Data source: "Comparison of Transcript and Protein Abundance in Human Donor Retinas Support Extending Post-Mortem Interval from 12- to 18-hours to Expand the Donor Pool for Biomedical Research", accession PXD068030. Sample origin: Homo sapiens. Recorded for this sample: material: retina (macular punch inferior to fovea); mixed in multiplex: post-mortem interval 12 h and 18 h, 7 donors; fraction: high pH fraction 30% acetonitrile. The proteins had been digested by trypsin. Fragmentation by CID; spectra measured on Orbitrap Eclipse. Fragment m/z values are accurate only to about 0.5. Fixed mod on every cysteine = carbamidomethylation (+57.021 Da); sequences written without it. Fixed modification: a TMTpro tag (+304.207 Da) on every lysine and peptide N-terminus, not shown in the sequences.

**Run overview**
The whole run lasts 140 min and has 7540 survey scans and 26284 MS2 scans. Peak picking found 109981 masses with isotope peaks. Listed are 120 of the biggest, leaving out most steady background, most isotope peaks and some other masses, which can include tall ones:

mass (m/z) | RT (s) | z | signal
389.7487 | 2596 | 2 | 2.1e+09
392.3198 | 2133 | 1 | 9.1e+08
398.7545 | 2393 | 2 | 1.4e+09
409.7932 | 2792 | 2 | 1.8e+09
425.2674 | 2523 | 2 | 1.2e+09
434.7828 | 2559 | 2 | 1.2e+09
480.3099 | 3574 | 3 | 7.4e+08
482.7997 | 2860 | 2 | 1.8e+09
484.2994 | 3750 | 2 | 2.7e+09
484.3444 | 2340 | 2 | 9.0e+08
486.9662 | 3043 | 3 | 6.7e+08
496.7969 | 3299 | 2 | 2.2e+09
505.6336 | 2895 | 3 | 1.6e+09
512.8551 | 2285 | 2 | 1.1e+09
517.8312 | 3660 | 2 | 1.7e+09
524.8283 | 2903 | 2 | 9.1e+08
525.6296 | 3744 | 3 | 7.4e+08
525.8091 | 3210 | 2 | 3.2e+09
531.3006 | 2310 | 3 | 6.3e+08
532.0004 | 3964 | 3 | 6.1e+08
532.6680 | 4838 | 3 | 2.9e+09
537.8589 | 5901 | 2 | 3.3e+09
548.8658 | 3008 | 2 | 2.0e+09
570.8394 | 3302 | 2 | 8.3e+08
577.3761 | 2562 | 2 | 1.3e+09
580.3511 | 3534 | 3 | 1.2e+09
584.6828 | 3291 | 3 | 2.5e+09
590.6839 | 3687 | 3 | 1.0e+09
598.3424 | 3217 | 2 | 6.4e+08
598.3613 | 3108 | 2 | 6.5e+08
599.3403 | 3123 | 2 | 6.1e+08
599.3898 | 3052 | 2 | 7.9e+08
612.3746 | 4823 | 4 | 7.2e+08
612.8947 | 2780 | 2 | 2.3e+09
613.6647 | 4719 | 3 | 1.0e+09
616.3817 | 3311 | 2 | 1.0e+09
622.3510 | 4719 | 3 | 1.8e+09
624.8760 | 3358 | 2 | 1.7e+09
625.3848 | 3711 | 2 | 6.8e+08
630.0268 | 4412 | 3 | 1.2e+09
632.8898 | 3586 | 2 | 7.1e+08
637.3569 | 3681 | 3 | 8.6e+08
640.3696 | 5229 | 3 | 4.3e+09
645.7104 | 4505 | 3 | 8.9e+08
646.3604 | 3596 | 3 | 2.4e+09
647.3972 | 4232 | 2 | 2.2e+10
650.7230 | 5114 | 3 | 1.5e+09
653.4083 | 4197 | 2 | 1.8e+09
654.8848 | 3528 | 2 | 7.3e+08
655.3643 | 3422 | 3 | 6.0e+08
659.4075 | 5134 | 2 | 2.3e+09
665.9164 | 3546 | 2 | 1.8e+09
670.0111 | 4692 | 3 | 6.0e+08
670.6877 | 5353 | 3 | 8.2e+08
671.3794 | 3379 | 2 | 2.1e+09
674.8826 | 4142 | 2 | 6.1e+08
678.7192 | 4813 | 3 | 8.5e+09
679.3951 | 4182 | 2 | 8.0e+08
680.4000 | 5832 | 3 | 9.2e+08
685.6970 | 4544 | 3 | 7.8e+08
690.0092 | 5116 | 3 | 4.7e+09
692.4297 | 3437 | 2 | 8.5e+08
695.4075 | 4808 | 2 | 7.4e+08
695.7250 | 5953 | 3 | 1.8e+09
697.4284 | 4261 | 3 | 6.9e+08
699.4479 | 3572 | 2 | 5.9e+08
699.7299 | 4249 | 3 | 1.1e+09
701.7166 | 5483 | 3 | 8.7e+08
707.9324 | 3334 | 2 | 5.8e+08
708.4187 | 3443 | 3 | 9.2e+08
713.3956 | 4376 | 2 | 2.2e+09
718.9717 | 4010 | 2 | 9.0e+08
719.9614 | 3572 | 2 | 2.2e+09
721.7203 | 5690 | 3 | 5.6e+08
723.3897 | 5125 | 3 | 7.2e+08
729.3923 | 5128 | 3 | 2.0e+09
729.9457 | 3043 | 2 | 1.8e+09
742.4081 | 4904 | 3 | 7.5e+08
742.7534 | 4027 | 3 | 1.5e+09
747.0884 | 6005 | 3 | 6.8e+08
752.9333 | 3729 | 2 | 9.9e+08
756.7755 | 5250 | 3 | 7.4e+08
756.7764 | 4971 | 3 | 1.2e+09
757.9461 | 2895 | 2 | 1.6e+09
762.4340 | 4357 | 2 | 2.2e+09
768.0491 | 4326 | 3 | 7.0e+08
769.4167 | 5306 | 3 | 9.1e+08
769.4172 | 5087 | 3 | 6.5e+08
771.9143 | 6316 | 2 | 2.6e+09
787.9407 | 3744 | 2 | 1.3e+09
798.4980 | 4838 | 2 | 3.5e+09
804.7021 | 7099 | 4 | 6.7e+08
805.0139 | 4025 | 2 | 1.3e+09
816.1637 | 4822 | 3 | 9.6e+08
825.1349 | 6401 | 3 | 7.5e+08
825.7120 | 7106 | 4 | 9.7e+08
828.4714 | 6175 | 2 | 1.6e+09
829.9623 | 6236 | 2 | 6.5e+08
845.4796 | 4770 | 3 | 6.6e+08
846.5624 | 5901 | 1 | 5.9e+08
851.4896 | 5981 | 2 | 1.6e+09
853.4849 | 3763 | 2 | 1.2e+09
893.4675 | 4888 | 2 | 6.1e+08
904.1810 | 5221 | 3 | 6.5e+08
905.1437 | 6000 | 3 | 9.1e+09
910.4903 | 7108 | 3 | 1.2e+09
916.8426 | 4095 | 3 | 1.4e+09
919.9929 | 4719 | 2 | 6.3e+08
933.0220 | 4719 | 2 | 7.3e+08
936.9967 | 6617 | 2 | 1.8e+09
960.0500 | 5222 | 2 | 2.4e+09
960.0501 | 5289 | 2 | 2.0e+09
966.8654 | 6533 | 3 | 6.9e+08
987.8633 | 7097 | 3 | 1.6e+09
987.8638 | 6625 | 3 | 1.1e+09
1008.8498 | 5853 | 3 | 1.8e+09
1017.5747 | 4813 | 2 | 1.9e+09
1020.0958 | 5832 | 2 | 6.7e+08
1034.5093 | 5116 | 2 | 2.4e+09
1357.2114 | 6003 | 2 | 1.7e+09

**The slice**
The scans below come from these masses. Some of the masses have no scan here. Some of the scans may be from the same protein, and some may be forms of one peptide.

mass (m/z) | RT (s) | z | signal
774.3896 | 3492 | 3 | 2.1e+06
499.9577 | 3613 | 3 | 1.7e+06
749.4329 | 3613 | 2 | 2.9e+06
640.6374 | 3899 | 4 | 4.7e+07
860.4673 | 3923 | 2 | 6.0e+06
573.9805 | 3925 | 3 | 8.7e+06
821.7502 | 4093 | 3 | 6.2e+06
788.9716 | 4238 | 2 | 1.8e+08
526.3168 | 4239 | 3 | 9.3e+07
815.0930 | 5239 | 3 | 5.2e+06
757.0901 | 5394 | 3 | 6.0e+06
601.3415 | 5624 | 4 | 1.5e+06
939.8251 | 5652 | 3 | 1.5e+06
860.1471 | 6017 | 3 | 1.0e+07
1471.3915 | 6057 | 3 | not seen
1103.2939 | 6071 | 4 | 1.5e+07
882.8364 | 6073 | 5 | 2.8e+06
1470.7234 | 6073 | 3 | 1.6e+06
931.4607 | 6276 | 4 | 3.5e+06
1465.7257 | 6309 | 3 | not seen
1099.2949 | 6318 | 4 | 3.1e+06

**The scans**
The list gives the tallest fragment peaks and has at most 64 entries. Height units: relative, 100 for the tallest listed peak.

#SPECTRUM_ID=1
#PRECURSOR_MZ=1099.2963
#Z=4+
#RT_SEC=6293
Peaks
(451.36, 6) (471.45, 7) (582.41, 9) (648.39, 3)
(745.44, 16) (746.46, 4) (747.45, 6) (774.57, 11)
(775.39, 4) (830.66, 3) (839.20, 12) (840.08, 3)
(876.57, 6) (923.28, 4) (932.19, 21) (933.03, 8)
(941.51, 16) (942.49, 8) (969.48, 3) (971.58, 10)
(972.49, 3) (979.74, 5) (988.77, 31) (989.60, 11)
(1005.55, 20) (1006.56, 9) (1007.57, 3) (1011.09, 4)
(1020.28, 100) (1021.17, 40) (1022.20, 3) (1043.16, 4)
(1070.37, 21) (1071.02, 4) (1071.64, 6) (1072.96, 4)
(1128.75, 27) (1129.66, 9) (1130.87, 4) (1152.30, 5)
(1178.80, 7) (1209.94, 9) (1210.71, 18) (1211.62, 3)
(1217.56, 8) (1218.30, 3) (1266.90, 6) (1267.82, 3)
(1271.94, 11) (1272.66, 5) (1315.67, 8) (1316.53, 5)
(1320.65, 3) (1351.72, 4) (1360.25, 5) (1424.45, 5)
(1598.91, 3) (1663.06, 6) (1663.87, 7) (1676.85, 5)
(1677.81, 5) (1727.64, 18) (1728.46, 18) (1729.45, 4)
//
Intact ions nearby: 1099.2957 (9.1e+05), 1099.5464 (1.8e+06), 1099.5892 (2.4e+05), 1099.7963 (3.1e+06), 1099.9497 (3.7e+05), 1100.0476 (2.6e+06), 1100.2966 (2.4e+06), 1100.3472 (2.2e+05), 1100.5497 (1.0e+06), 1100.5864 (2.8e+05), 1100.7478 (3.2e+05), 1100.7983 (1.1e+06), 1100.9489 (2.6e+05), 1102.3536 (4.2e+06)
Proposed sequence: VLMVEEPSMNLEWLYGCPPPYHTFEEPVYMK (confident)
Protein: Cytochrome c oxidase subunit 1 (MT-CO1, P00395)
Explained peaks: 451.36: y1, 582.41: y2, 745.44: y3, 941.51: y5, 471.45: y5 2+, 971.58: y13 2+, 1020.28: y14 2+, 1128.75: y16 2+, 1209.94: y17 2+, 1424.45: y20 2+, 648.39: b3, 747.45: b4, 876.57: b5, 1005.55: b6, 1320.65: b9, 774.57: b11 2+, 1676.85: b12, 932.19: b13 2+, 988.77: b14 2+, 1070.37: b15 2+, 1178.80: b17 2+, 1727.64: b26 2+, 746.46: y3 isotope, 942.49: y5 isotope, 1006.56: b6 isotope, 1677.81: b12 isotope

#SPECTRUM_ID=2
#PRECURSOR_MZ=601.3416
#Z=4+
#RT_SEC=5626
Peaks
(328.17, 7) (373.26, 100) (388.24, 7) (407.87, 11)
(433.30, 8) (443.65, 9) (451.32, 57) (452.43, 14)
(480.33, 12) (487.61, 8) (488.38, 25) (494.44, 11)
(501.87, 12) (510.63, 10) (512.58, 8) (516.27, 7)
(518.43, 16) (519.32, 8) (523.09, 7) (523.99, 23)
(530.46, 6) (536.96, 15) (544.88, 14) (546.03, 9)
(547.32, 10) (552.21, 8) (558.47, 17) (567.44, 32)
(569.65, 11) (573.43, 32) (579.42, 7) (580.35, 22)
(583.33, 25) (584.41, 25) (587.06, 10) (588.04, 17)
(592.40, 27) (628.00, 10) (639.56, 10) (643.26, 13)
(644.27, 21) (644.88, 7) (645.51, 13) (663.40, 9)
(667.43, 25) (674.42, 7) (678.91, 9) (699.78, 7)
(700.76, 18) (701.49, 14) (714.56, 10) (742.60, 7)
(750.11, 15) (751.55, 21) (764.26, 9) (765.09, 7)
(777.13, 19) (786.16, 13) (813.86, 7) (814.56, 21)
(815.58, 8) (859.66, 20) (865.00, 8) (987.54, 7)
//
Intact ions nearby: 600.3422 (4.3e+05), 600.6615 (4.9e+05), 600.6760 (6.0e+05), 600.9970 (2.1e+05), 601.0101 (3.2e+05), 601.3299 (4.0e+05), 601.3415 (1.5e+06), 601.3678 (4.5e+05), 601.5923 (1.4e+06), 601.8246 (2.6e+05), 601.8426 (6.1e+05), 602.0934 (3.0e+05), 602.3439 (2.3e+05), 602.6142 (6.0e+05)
Proposed sequence: QIQTEAAQLLTSFSEK (confident)
Protein: Regulator of microtubule dynamics protein 1 (RMDN1, Q96DB5)
Explained peaks: 451.32: y1, 580.35: y2, 667.43: y3, 407.87: y4 2+, 558.47: y7 2+, 678.91: y9 2+, 714.56: y10 2+, 750.11: y11 2+, 865.00: y13 2+, 433.30: b1, 674.42: b3, 588.04: b8 2+, 751.55: b11 2+, 742.60: b11-H2O 2+, 786.16: b12-H2O 2+, 859.66: b13-H2O 2+, 518.43: a2, 814.56: y4 or y12 2+, 452.43: y1 isotope

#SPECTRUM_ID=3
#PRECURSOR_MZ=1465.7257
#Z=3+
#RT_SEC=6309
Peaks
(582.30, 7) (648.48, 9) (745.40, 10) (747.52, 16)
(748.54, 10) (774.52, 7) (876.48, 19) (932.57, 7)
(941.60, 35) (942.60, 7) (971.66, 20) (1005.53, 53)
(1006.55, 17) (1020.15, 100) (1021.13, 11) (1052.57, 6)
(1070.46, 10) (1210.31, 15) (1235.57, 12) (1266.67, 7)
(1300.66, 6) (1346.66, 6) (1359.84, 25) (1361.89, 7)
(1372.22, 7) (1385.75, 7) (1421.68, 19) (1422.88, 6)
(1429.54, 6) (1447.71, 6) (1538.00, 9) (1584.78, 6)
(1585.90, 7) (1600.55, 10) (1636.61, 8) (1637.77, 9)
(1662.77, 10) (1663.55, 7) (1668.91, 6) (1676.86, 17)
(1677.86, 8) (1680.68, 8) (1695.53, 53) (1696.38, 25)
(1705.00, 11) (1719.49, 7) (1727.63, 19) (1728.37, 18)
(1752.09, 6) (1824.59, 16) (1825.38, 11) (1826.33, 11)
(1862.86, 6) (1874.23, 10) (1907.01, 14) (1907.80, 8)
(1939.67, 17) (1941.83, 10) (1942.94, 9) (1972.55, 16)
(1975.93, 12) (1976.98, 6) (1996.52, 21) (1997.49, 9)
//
Proposed sequence: VLMVEEPSMNLEWLYGCPPPYHTFEEPVYMK picked at isotope +1 (confident)
Protein: Cytochrome c oxidase subunit 1 (MT-CO1, P00395)
Explained peaks: 582.30: y2, 745.40: y3, 941.60: y5, 1346.66: y8, 1447.71: y9, 1584.78: y10, 1941.83: y13, 971.66: y13 2+, 1020.15: y14 2+, 1210.31: y17 2+, 1359.84: y19 2+, 1538.00: y22 2+, 1695.53: y25 2+, 1824.59: y27 2+, 1874.23: y28 2+, 1939.67: y29 2+, 648.48: b3, 747.52: b4, 876.48: b5, 1005.53: b6, 774.52: b11 2+, 1676.86: b12, 1862.86: b13, 1975.93: b14, 1662.77: b25 2+, 1727.63: b26 2+, 1907.01: b29 2+, 1972.55: b30 2+, 1052.57: y6-H2O, 1637.77: y24-H2O 2+, 1070.46: y6 or b15 2+, 748.54: b4 isotope, 942.60: y5 isotope, 1006.55: b6 isotope, 1585.90: y10 isotope, 1677.86: b12 isotope, 1942.94: y13 isotope, 1976.98: b14 isotope

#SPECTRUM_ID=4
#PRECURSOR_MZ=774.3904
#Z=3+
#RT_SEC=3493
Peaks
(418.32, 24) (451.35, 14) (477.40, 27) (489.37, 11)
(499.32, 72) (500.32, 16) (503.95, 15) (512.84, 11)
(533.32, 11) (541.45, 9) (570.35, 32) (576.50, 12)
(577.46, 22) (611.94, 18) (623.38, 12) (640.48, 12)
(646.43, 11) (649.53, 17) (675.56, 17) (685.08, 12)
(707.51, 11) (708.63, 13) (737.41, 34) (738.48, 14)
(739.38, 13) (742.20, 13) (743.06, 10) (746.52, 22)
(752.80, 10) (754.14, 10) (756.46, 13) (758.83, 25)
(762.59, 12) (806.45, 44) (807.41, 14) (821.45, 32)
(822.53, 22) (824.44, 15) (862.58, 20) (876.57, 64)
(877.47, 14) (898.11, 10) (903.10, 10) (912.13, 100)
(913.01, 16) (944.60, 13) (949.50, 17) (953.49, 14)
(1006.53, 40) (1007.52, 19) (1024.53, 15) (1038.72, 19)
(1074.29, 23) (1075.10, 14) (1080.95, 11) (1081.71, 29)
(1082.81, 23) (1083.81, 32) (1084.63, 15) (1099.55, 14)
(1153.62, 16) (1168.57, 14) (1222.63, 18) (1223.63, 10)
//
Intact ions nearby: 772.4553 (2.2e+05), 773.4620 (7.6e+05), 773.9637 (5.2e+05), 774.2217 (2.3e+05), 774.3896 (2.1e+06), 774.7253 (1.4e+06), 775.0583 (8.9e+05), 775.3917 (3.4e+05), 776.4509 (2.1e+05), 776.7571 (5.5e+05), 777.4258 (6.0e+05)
Proposed sequence: GNFGGS[Dehydrated]FAGSFGGAGGHAPGVAR (fairly confident)
Protein: Heterogeneous nuclear ribonucleoprotein M (HNRNPM, P52272)
Explained peaks: 499.32: y5, 570.35: y6, 707.51: y7, 821.45: y9, 949.50: y11, 1006.53: y12, 503.95: y12 2+, 1153.62: y13, 577.46: y13 2+, 685.08: y16 2+, 623.38: b3, 737.41: b5, 806.45: b6, 953.49: b7, 1024.53: b8, 1168.57: b10, 876.57: b17 2+, 912.13: b18 2+, 1038.72: b21 2+, 1074.29: b22 2+, 903.10: b18-H2O 2+, 649.53: y15 2+ or b11-H2O 2+, 500.32: y5 isotope, 738.48: b5 isotope, 807.41: b6 isotope, 822.53: y9 isotope

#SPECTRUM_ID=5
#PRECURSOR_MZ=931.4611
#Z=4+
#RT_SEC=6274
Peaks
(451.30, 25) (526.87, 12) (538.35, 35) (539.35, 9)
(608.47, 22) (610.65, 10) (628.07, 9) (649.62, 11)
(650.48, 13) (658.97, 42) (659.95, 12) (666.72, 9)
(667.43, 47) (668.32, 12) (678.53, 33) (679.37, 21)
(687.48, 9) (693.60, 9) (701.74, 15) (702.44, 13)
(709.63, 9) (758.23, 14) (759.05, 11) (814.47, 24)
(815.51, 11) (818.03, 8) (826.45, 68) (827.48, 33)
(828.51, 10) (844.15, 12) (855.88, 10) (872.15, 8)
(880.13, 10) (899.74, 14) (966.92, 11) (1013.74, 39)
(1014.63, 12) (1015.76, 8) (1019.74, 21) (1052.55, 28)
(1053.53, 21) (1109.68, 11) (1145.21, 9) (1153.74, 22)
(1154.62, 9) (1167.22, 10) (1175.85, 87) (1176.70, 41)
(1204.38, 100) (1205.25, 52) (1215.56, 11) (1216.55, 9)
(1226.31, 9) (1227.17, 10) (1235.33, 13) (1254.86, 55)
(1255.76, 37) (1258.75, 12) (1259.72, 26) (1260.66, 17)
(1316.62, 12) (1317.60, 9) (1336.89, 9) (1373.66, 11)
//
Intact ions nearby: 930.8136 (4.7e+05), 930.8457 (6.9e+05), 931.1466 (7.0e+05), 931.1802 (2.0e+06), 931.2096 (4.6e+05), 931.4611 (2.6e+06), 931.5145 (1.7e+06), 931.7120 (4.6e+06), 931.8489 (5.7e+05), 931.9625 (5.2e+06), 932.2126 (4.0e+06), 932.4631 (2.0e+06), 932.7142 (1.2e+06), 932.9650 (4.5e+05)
Proposed sequence: TICFPEYTGPNTYEDAAAYIQAQFESK (confident)
Protein: Guanine nucleotide-binding protein G(o) subunit alpha (GNAO1, P09471)
Explained peaks: 451.30: y1, 538.35: y2, 667.43: y3, 814.47: y4, 1013.74: y6, 628.07: y8 2+, 709.63: y9 2+, 1019.74: y15 2+, 1175.85: y18 2+, 1204.38: y19 2+, 826.45: b4, 1052.55: b6, 1215.56: b7, 1316.62: b8, 658.97: b8 2+, 1373.66: b9, 1153.74: b18 2+, 1235.33: b19 2+, 1254.86: y20 2+ or y8, 539.35: y2 isotope, 668.32: y3 isotope, 815.51: y4 isotope, 827.48: b4 isotope, 1014.63: y6 isotope, 1053.53: b6 isotope, 1216.55: b7 isotope, 1317.60: b8 isotope

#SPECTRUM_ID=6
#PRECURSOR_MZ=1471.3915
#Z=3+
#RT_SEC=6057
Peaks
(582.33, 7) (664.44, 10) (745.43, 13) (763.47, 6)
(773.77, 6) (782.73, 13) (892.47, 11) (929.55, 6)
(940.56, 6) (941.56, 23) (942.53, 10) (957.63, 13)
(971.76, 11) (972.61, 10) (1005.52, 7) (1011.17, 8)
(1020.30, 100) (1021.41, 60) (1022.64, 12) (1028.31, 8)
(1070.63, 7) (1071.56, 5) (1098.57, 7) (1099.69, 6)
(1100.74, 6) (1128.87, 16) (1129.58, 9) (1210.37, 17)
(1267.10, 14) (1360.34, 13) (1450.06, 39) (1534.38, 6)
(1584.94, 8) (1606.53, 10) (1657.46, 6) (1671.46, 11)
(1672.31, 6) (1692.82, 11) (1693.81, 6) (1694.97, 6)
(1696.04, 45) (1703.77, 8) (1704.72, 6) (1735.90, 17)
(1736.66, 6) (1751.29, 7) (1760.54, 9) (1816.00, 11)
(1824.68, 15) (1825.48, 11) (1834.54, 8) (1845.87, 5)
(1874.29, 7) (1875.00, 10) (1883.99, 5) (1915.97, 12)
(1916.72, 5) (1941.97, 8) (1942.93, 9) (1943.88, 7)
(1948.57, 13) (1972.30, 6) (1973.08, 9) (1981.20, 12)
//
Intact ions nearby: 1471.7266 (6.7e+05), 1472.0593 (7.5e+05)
Proposed sequence: VLM[Oxidation]VEEPSMN[Deamidated]LEWLYGCPPPYHTFEEPVYMK picked at isotope +1 (leaning); alternatively VLM[Oxidation]VEEPSMNLEWLYGCPPPYHTFEEPVYMK picked at isotope +2 (doubtful)
Protein: Cytochrome c oxidase subunit 1 (MT-CO1, P00395)
Explained peaks (best match): 582.33: y2, 745.43: y3, 941.56: y5, 1070.63: y6, 1584.94: y10, 1941.97: y13, 971.76: y13 2+, 1020.30: y14 2+, 1128.87: y16 2+, 1210.37: y17 2+, 1267.10: y18 2+, 1696.04: y25 2+, 1760.54: y26 2+, 1874.29: y28 2+, 664.44: b3, 763.47: b4, 892.47: b5, 1606.53: b24 2+, 1671.46: b25 2+, 1735.90: b26 2+, 1981.20: b30 2+, 1751.29: y26-H2O 2+, 1816.00: y27-H2O 2+, 1824.68: y27 2+ or b28-H2O 2+, 942.53: y5 isotope, 1071.56: y6 isotope, 1942.93: y13 isotope

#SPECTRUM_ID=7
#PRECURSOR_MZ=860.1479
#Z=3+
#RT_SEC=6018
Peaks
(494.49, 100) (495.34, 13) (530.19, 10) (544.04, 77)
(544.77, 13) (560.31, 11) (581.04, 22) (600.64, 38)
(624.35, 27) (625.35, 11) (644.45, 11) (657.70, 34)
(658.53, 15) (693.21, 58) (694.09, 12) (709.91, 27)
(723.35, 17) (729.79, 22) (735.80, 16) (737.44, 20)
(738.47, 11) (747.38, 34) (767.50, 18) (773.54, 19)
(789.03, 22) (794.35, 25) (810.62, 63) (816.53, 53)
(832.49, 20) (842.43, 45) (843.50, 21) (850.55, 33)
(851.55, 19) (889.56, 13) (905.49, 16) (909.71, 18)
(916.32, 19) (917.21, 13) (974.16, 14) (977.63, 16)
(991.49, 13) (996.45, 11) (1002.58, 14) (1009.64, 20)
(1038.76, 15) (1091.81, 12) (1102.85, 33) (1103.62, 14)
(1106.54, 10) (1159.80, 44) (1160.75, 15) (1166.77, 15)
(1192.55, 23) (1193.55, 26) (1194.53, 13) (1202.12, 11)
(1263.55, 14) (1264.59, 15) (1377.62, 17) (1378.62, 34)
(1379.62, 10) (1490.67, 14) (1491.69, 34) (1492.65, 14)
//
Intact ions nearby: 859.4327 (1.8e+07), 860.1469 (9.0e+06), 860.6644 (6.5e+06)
Proposed sequence: LGDWLLGTPQKEEELEL (fairly confident)
Protein: Small integral membrane protein 40 (SMIM40, Q5STR5)
Explained peaks: 1193.55: y7, 709.91: y9 2+, 789.03: y11 2+, 889.56: b5, 1002.58: b6, 581.04: b8 2+, 693.21: b10 2+, 909.71: b11 2+, 974.16: b12 2+, 1038.76: b13 2+, 1102.85: b14 2+, 1159.80: b15 2+, 1194.53: y7 isotope

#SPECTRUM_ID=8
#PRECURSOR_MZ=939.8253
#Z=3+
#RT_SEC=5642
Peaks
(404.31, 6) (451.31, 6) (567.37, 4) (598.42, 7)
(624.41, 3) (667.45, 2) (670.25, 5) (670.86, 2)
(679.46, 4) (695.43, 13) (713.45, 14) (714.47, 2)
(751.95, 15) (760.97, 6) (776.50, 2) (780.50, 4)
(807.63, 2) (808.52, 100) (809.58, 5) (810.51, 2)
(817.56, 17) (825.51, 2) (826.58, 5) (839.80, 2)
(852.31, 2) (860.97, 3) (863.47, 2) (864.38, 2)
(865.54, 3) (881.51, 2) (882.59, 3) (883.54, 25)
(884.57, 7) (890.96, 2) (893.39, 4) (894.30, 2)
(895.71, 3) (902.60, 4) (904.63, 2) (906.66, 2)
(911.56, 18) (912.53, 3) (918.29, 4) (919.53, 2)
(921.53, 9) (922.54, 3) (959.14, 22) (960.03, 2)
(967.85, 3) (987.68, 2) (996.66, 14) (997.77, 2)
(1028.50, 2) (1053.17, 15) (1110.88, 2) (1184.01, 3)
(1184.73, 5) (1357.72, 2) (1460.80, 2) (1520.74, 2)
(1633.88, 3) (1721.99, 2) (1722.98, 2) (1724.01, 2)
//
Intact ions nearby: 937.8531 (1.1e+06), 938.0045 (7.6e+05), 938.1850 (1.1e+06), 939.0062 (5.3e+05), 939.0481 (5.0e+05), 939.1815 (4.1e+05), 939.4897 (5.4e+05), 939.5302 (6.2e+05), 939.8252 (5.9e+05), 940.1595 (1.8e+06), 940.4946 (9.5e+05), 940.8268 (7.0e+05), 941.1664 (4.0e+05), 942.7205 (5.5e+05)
Proposed sequence: FAEDNFNNTYISTIGIDFK (confident)
Protein: Ras-related protein Rab-13 (RAB13, P51153)
Explained peaks: 451.31: y1, 598.42: y2, 713.45: y3, 826.58: y4, 883.54: y5, 996.66: y6, 1184.73: y8, 1460.80: y10, 895.71: y13 2+, 881.51: b5, 1028.50: b6, 1357.72: b9, 679.46: b9 2+, 1520.74: b10, 760.97: b10 2+, 1633.88: b11, 817.56: b11 2+, 860.97: b12 2+, 911.56: b13 2+, 1053.17: b16 2+, 695.43: y3-H2O, 865.54: y5-H2O, 751.95: b10-H2O 2+, 902.60: b13-H2O 2+, 959.14: b14-H2O 2+, 624.41: a3, 808.52: b11-H2O 2+ or y4-H2O, 714.47: y3 isotope, 884.57: y5 isotope, 997.77: y6 isotope

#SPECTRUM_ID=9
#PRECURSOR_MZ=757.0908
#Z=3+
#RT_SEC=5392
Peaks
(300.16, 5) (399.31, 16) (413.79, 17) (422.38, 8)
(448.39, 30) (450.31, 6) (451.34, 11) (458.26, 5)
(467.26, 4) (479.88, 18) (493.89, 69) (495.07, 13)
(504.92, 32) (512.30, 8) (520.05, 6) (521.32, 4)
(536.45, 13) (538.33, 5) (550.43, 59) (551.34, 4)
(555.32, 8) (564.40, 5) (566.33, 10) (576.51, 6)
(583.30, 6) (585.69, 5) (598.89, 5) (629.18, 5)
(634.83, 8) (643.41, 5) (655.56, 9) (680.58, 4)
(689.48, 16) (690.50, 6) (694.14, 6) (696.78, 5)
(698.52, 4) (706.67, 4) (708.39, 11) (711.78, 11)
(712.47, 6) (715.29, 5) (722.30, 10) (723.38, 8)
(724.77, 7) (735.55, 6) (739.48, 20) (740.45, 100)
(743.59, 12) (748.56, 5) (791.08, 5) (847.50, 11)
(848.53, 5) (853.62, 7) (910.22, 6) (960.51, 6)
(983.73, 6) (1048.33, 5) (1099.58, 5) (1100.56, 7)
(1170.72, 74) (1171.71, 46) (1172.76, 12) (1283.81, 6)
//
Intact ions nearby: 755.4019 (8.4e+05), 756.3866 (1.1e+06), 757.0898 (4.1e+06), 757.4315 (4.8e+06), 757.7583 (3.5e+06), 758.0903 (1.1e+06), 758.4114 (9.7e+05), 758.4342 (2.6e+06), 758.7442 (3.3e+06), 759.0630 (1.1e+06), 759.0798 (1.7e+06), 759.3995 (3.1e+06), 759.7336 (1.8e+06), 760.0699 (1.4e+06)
Proposed sequence: IAAEHCIPLLTSLLEER (confident)
Protein: Exportin-4 (XPO4, Q9C0E2)
Explained peaks: 847.50: y7, 960.51: y8, 1170.72: y10, 1283.81: y11, 722.30: y12 2+, 791.08: y13 2+, 689.48: b4, 413.79: b5 2+, 493.89: b6 2+, 1099.58: b7, 550.43: b7 2+, 598.89: b8 2+, 655.56: b9 2+, 711.78: b10 2+, 983.73: b15 2+, 1048.33: b16 2+, 690.50: b4 isotope, 848.53: y7 isotope, 1171.71: y10 isotope

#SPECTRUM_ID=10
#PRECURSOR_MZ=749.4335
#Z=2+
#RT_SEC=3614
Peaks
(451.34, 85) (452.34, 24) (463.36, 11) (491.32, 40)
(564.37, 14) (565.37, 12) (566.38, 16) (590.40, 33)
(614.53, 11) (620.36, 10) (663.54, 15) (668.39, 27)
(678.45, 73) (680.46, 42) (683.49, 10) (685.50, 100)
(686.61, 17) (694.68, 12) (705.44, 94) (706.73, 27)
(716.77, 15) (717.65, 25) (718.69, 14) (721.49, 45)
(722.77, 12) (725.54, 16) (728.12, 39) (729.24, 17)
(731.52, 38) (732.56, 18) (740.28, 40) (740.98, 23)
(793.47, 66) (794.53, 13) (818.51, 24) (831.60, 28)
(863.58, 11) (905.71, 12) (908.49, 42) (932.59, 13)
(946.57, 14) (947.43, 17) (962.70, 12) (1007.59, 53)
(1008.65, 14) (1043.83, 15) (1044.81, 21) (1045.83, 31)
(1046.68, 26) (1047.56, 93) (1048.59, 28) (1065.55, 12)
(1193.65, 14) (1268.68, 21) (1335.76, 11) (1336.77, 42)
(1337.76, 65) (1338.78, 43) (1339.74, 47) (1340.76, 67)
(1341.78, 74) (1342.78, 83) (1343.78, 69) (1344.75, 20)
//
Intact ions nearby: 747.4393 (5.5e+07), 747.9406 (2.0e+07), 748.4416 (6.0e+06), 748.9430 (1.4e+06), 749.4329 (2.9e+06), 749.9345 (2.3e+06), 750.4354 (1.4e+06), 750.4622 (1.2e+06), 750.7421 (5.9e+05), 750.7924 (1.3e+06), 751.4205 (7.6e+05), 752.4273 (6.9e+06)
Proposed sequence: WVDINDK (confident)
Protein: ADP-ribose pyrophosphatase, mitochondrial (NUDT9, Q9BW91)
Explained peaks: 451.34: y1, 566.38: y2, 680.46: y3, 793.47: y4, 908.49: y5, 1007.59: y6, 491.32: b1, 590.40: b2, 705.44: b3, 818.51: b4, 932.59: b5, 1047.56: b6, 463.36: a1, 740.28: precursor-H2O 2+, 452.34: y1 isotope, 794.53: y4 isotope, 1008.65: y6 isotope, 1048.59: b6 isotope

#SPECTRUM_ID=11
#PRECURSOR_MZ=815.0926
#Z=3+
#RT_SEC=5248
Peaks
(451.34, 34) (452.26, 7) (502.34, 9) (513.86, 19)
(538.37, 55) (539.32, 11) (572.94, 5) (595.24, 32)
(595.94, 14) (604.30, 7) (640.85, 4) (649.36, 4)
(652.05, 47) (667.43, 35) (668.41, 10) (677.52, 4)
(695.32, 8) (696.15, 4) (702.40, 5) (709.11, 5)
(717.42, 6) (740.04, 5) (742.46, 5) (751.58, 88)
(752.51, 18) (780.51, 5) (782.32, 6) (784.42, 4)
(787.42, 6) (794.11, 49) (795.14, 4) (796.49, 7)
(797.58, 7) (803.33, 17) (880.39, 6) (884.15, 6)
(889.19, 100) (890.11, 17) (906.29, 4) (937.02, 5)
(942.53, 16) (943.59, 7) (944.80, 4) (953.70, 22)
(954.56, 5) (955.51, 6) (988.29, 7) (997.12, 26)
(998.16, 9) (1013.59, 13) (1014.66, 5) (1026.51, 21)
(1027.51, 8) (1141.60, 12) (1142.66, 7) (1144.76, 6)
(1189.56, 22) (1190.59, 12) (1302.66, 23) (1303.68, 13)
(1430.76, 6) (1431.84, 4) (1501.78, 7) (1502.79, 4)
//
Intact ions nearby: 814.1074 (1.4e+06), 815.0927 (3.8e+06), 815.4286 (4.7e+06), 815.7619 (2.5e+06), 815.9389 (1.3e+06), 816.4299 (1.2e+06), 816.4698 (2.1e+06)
Relative to scan 5, the neutral mass is about 1279.56 Da lighter. Recurring here: scan 5's y1, y2, y3 and y6. Shifted by that mass, divided by the ion's charge: scan 5's b18 2+ to 513.86 (b7 2+ here), b19 2+ to 595.24 (b8 2+ here).
Proposed sequence: TYEDAAAYIQAQFESK (confident)
Protein: Guanine nucleotide-binding protein G(o) subunit alpha (GNAO1, P09471)
Explained peaks: 451.34: y1, 538.37: y2, 667.43: y3, 942.53: y5, 1013.59: y6, 1141.60: y7, 780.51: y11 2+, 955.51: b6, 1026.51: b7, 513.86: b7 2+, 1189.56: b8, 595.24: b8 2+, 1302.66: b9, 652.05: b9 2+, 1430.76: b10, 1501.78: b11, 751.58: b11 2+, 889.19: b13 2+, 953.70: b14 2+, 997.12: b15 2+, 649.36: y3-H2O, 796.49: y4-H2O, 742.46: b11-H2O 2+, 452.26: y1 isotope, 539.32: y2 isotope, 668.41: y3 isotope, 943.59: y5 isotope, 1014.66: y6 isotope, 1027.51: b7 isotope, 1142.66: y7 isotope, 1190.59: b8 isotope, 1303.68: b9 isotope, 1431.84: b10 isotope, 1502.79: b11 isotope

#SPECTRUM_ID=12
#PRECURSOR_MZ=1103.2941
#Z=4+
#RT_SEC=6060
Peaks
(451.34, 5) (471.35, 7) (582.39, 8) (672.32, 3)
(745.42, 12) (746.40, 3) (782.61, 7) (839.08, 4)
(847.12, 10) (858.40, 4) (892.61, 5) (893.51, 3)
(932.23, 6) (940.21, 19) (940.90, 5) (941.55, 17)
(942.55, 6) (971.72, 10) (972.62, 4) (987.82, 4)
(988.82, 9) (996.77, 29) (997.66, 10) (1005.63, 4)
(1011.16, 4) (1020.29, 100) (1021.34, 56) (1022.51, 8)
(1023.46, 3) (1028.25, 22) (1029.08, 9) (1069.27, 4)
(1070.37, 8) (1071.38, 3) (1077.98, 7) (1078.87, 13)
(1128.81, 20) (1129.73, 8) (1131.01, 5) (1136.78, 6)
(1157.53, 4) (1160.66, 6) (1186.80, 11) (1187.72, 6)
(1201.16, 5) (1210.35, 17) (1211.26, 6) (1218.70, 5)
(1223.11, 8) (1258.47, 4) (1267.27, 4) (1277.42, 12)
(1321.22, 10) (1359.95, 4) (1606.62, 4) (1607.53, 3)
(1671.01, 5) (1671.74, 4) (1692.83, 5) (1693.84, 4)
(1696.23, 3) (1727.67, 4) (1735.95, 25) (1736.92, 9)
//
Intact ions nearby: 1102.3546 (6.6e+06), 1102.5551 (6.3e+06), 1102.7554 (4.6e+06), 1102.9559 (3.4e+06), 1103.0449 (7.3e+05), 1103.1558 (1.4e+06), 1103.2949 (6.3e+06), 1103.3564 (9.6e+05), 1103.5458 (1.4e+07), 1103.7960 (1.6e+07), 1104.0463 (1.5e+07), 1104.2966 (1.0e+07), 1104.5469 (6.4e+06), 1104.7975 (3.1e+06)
Compared with scan 1, this peptide measures about 15.99 Da heavier. The peaks in common include that scan's y2, y3, y5, y5 2+, y13 2+, y14 2+, y16 2+ and y17 2+. Moved by the same mass, divided by the ion's charge: that scan's b5 to 892.61, b12 to 1692.83, b13 2+ to 940.21, b14 2+ to 996.77, b15 2+ to 1077.98.
Proposed sequence: VLM[Oxidation]VEEPSMNLEWLYGCPPPYHTFEEPVYMK (fairly confident); alternatively VLMVEEPSM[Oxidation]NLEWLYGCPPPYHTFEEPVYMK (doubtful)
Protein: Cytochrome c oxidase subunit 1 (MT-CO1, P00395)
Explained peaks (best match): 451.34: y1, 582.39: y2, 745.42: y3, 941.55: y5, 471.35: y5 2+, 971.72: y13 2+, 1020.29: y14 2+, 1128.81: y16 2+, 1210.35: y17 2+, 1359.95: y19 2+, 892.61: b5, 1692.83: b12, 847.12: b12 2+, 940.21: b13 2+, 996.77: b14 2+, 1077.98: b15 2+, 1186.80: b17 2+, 1671.01: b25 2+, 1201.16: y17-H2O 2+, 746.40: y3 isotope, 893.51: b5 isotope, 942.55: y5 isotope, 1693.84: b12 isotope

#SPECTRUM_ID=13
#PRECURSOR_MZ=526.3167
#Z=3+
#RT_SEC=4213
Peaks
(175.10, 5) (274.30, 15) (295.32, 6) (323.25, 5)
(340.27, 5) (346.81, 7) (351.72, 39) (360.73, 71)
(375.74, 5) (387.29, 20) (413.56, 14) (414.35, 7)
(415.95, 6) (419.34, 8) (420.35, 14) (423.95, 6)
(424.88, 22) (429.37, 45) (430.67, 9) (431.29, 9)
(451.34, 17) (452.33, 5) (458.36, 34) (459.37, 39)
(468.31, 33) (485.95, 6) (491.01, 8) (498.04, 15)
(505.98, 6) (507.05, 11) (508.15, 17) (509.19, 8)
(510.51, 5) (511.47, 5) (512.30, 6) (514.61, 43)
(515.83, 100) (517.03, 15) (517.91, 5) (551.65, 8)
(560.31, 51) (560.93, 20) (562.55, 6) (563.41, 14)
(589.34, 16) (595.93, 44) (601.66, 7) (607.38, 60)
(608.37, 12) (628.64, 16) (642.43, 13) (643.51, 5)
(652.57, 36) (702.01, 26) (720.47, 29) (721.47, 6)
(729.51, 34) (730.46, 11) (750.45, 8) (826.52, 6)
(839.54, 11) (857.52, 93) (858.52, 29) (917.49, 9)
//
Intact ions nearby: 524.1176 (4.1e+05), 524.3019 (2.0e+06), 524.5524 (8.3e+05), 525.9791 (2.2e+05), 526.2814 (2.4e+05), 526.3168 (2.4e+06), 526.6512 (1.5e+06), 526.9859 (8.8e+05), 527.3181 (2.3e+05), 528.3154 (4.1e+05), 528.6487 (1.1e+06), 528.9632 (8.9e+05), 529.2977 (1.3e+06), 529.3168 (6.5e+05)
Proposed sequence: SNTIQSLAAIVR (confident)
Protein: Guanine nucleotide-binding protein G(o) subunit alpha (GNAO1, P09471)
Explained peaks: 175.10: y1, 274.30: y2, 387.29: y3, 458.36: y4, 642.43: y6, 729.51: y7, 857.52: y8, 429.37: y8 2+, 485.95: y9 2+, 607.38: b3, 720.47: b4, 424.88: b5 2+, 468.31: b6 2+, 560.31: b8 2+, 595.93: b9 2+, 652.57: b10 2+, 702.01: b11 2+, 839.54: y8-H2O, 420.35: y8-H2O 2+, 589.34: b3-H2O, 917.49: b6-H2O, 459.37: b6-H2O 2+, 515.83: b7-H2O 2+, 608.37: b3 isotope, 721.47: b4 isotope, 730.46: y7 isotope, 858.52: y8 isotope

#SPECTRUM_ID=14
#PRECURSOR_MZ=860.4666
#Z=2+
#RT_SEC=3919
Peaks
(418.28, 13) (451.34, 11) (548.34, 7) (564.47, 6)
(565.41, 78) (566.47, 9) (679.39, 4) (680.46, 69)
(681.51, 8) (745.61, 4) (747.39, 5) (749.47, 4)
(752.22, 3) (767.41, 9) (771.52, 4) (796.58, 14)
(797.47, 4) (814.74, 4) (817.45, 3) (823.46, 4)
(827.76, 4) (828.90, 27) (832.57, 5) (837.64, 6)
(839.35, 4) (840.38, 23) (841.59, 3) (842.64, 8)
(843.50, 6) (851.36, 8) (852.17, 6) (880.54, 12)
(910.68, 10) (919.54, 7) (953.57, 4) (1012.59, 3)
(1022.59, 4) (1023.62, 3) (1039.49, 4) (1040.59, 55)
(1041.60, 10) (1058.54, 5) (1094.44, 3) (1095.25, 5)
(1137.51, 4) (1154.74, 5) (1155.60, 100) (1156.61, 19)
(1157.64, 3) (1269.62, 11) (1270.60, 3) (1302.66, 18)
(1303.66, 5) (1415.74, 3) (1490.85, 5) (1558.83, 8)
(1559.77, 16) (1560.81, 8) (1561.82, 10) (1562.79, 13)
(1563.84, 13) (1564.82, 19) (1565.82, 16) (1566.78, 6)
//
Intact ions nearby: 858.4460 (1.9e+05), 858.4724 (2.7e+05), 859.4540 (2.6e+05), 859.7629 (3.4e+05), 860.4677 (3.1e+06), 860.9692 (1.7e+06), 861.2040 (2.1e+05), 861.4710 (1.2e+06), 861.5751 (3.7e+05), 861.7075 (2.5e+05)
Proposed sequence: LFDSICNN[Deamidated]K (fairly confident)
Protein: Guanine nucleotide-binding protein G(o) subunit alpha (GNAO1, P09471) (or a close relative)
Explained peaks: 451.34: y1, 840.38: y4, 953.57: y5, 1040.59: y6, 1155.60: y7, 1302.66: y8, 418.28: b1, 565.41: b2, 767.41: b4, 880.54: b5, 1154.74: b7, 1269.62: b8, 823.46: y4-NH3, 749.47: b4-H2O, 1012.59: a6, 680.46: y3 or b3, 851.36: precursor-H2O 2+, 1041.60: y6 isotope, 1156.61: y7 isotope, 1270.60: b8 isotope, 1303.66: y8 isotope

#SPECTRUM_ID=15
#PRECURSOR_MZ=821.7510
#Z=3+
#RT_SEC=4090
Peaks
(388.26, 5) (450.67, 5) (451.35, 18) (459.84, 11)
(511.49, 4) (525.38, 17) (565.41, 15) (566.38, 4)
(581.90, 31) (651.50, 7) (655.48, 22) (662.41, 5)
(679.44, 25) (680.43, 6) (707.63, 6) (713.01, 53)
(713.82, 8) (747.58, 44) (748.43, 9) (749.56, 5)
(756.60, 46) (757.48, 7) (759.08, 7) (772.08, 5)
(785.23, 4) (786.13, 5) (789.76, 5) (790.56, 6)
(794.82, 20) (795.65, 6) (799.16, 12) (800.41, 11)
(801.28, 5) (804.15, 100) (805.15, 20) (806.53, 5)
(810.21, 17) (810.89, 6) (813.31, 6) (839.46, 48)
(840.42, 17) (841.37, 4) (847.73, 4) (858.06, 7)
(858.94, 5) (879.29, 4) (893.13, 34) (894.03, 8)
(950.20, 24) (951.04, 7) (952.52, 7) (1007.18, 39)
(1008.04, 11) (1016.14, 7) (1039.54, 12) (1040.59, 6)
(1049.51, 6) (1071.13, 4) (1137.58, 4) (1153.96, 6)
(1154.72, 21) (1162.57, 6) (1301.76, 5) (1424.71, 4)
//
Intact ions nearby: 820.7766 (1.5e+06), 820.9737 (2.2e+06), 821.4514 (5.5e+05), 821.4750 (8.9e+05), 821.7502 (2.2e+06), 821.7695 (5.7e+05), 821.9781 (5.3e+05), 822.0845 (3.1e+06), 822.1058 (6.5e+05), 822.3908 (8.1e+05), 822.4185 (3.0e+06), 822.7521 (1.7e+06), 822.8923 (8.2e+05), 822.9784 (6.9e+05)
Proposed sequence: M[Oxidation]HESLMLFDSICNNK (leaning); alternatively MHESLM[Oxidation]LFDSICNNK (doubtful)
Protein: Guanine nucleotide-binding protein G(o) subunit alpha (GNAO1, P09471)
Explained peaks (best match): 451.35: y1, 565.41: y2, 679.44: y3, 839.46: y4, 952.52: y5, 1039.54: y6, 1154.72: y7, 1301.76: y8, 651.50: y8 2+, 459.84: b5 2+, 1049.51: b6, 525.38: b6 2+, 1162.57: b7, 581.90: b7 2+, 655.48: b8 2+, 1424.71: b9, 713.01: b9 2+, 756.60: b10 2+, 893.13: b12 2+, 950.20: b13 2+, 1007.18: b14 2+, 662.41: y3-NH3, 1137.58: y7-NH3, 747.58: b10-H2O 2+, 804.15: b11-H2O 2+, 566.38: y2 isotope, 680.43: y3 isotope, 840.42: y4 isotope, 1040.59: y6 isotope

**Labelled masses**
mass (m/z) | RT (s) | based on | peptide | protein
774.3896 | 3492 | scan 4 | GNFGGS[Dehydrated]FAGSFGGAGGHAPGVAR | HNRNPM
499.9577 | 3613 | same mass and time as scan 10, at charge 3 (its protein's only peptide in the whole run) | WVDINDK | NUDT9 (rests on one peptide)
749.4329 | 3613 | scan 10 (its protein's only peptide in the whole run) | WVDINDK | NUDT9 (rests on one peptide)
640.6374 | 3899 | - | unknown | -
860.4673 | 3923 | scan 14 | LFDSICNN[Deamidated]K | GNAO1 (or a close relative)
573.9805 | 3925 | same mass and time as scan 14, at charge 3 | LFDSICNN[Deamidated]K | GNAO1 (or a close relative)
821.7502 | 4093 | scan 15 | M[Oxidation]HESLMLFDSICNNK (site uncertain) | GNAO1
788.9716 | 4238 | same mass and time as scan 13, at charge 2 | SNTIQSLAAIVR | GNAO1
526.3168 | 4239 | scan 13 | SNTIQSLAAIVR | GNAO1
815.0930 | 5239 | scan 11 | TYEDAAAYIQAQFESK | GNAO1
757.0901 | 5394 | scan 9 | IAAEHCIPLLTSLLEER | XPO4
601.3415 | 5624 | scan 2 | QIQTEAAQLLTSFSEK | RMDN1
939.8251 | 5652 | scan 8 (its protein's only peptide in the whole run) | FAEDNFNNTYISTIGIDFK | RAB13 (rests on one peptide)
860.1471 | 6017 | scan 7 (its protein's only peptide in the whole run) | LGDWLLGTPQKEEELEL | SMIM40 (rests on one peptide)
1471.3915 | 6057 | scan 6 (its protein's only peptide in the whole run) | VLM[Oxidation]VEEPSMN[Deamidated]LEWLYGCPPPYHTFEEPVYMK picked at isotope +1 (uncertain) | MT-CO1 (rests on one peptide)
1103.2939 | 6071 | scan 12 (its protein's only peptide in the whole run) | VLM[Oxidation]VEEPSMNLEWLYGCPPPYHTFEEPVYMK (site uncertain) | MT-CO1 (rests on one peptide)
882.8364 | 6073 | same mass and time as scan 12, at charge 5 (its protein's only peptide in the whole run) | VLM[Oxidation]VEEPSMNLEWLYGCPPPYHTFEEPVYMK (site uncertain) | MT-CO1 (rests on one peptide)
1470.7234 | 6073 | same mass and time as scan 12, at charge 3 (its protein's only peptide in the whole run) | VLM[Oxidation]VEEPSMNLEWLYGCPPPYHTFEEPVYMK (site uncertain) | MT-CO1 (rests on one peptide)
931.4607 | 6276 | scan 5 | TICFPEYTGPNTYEDAAAYIQAQFESK | GNAO1
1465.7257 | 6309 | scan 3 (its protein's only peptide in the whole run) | VLMVEEPSMNLEWLYGCPPPYHTFEEPVYMK picked at isotope +1 | MT-CO1 (rests on one peptide)
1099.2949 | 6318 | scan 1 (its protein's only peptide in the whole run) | VLMVEEPSMNLEWLYGCPPPYHTFEEPVYMK | MT-CO1 (rests on one peptide)

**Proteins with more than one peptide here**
- Scans 5, 11, 13, 14 and 15: 5 peptides of Guanine nucleotide-binding protein G(o) subunit alpha (GNAO1, P09471). These scans cover residues 75-86, 244-258 and 285-311 of its 354 residues. 1 of the peptides could also come from a close relative.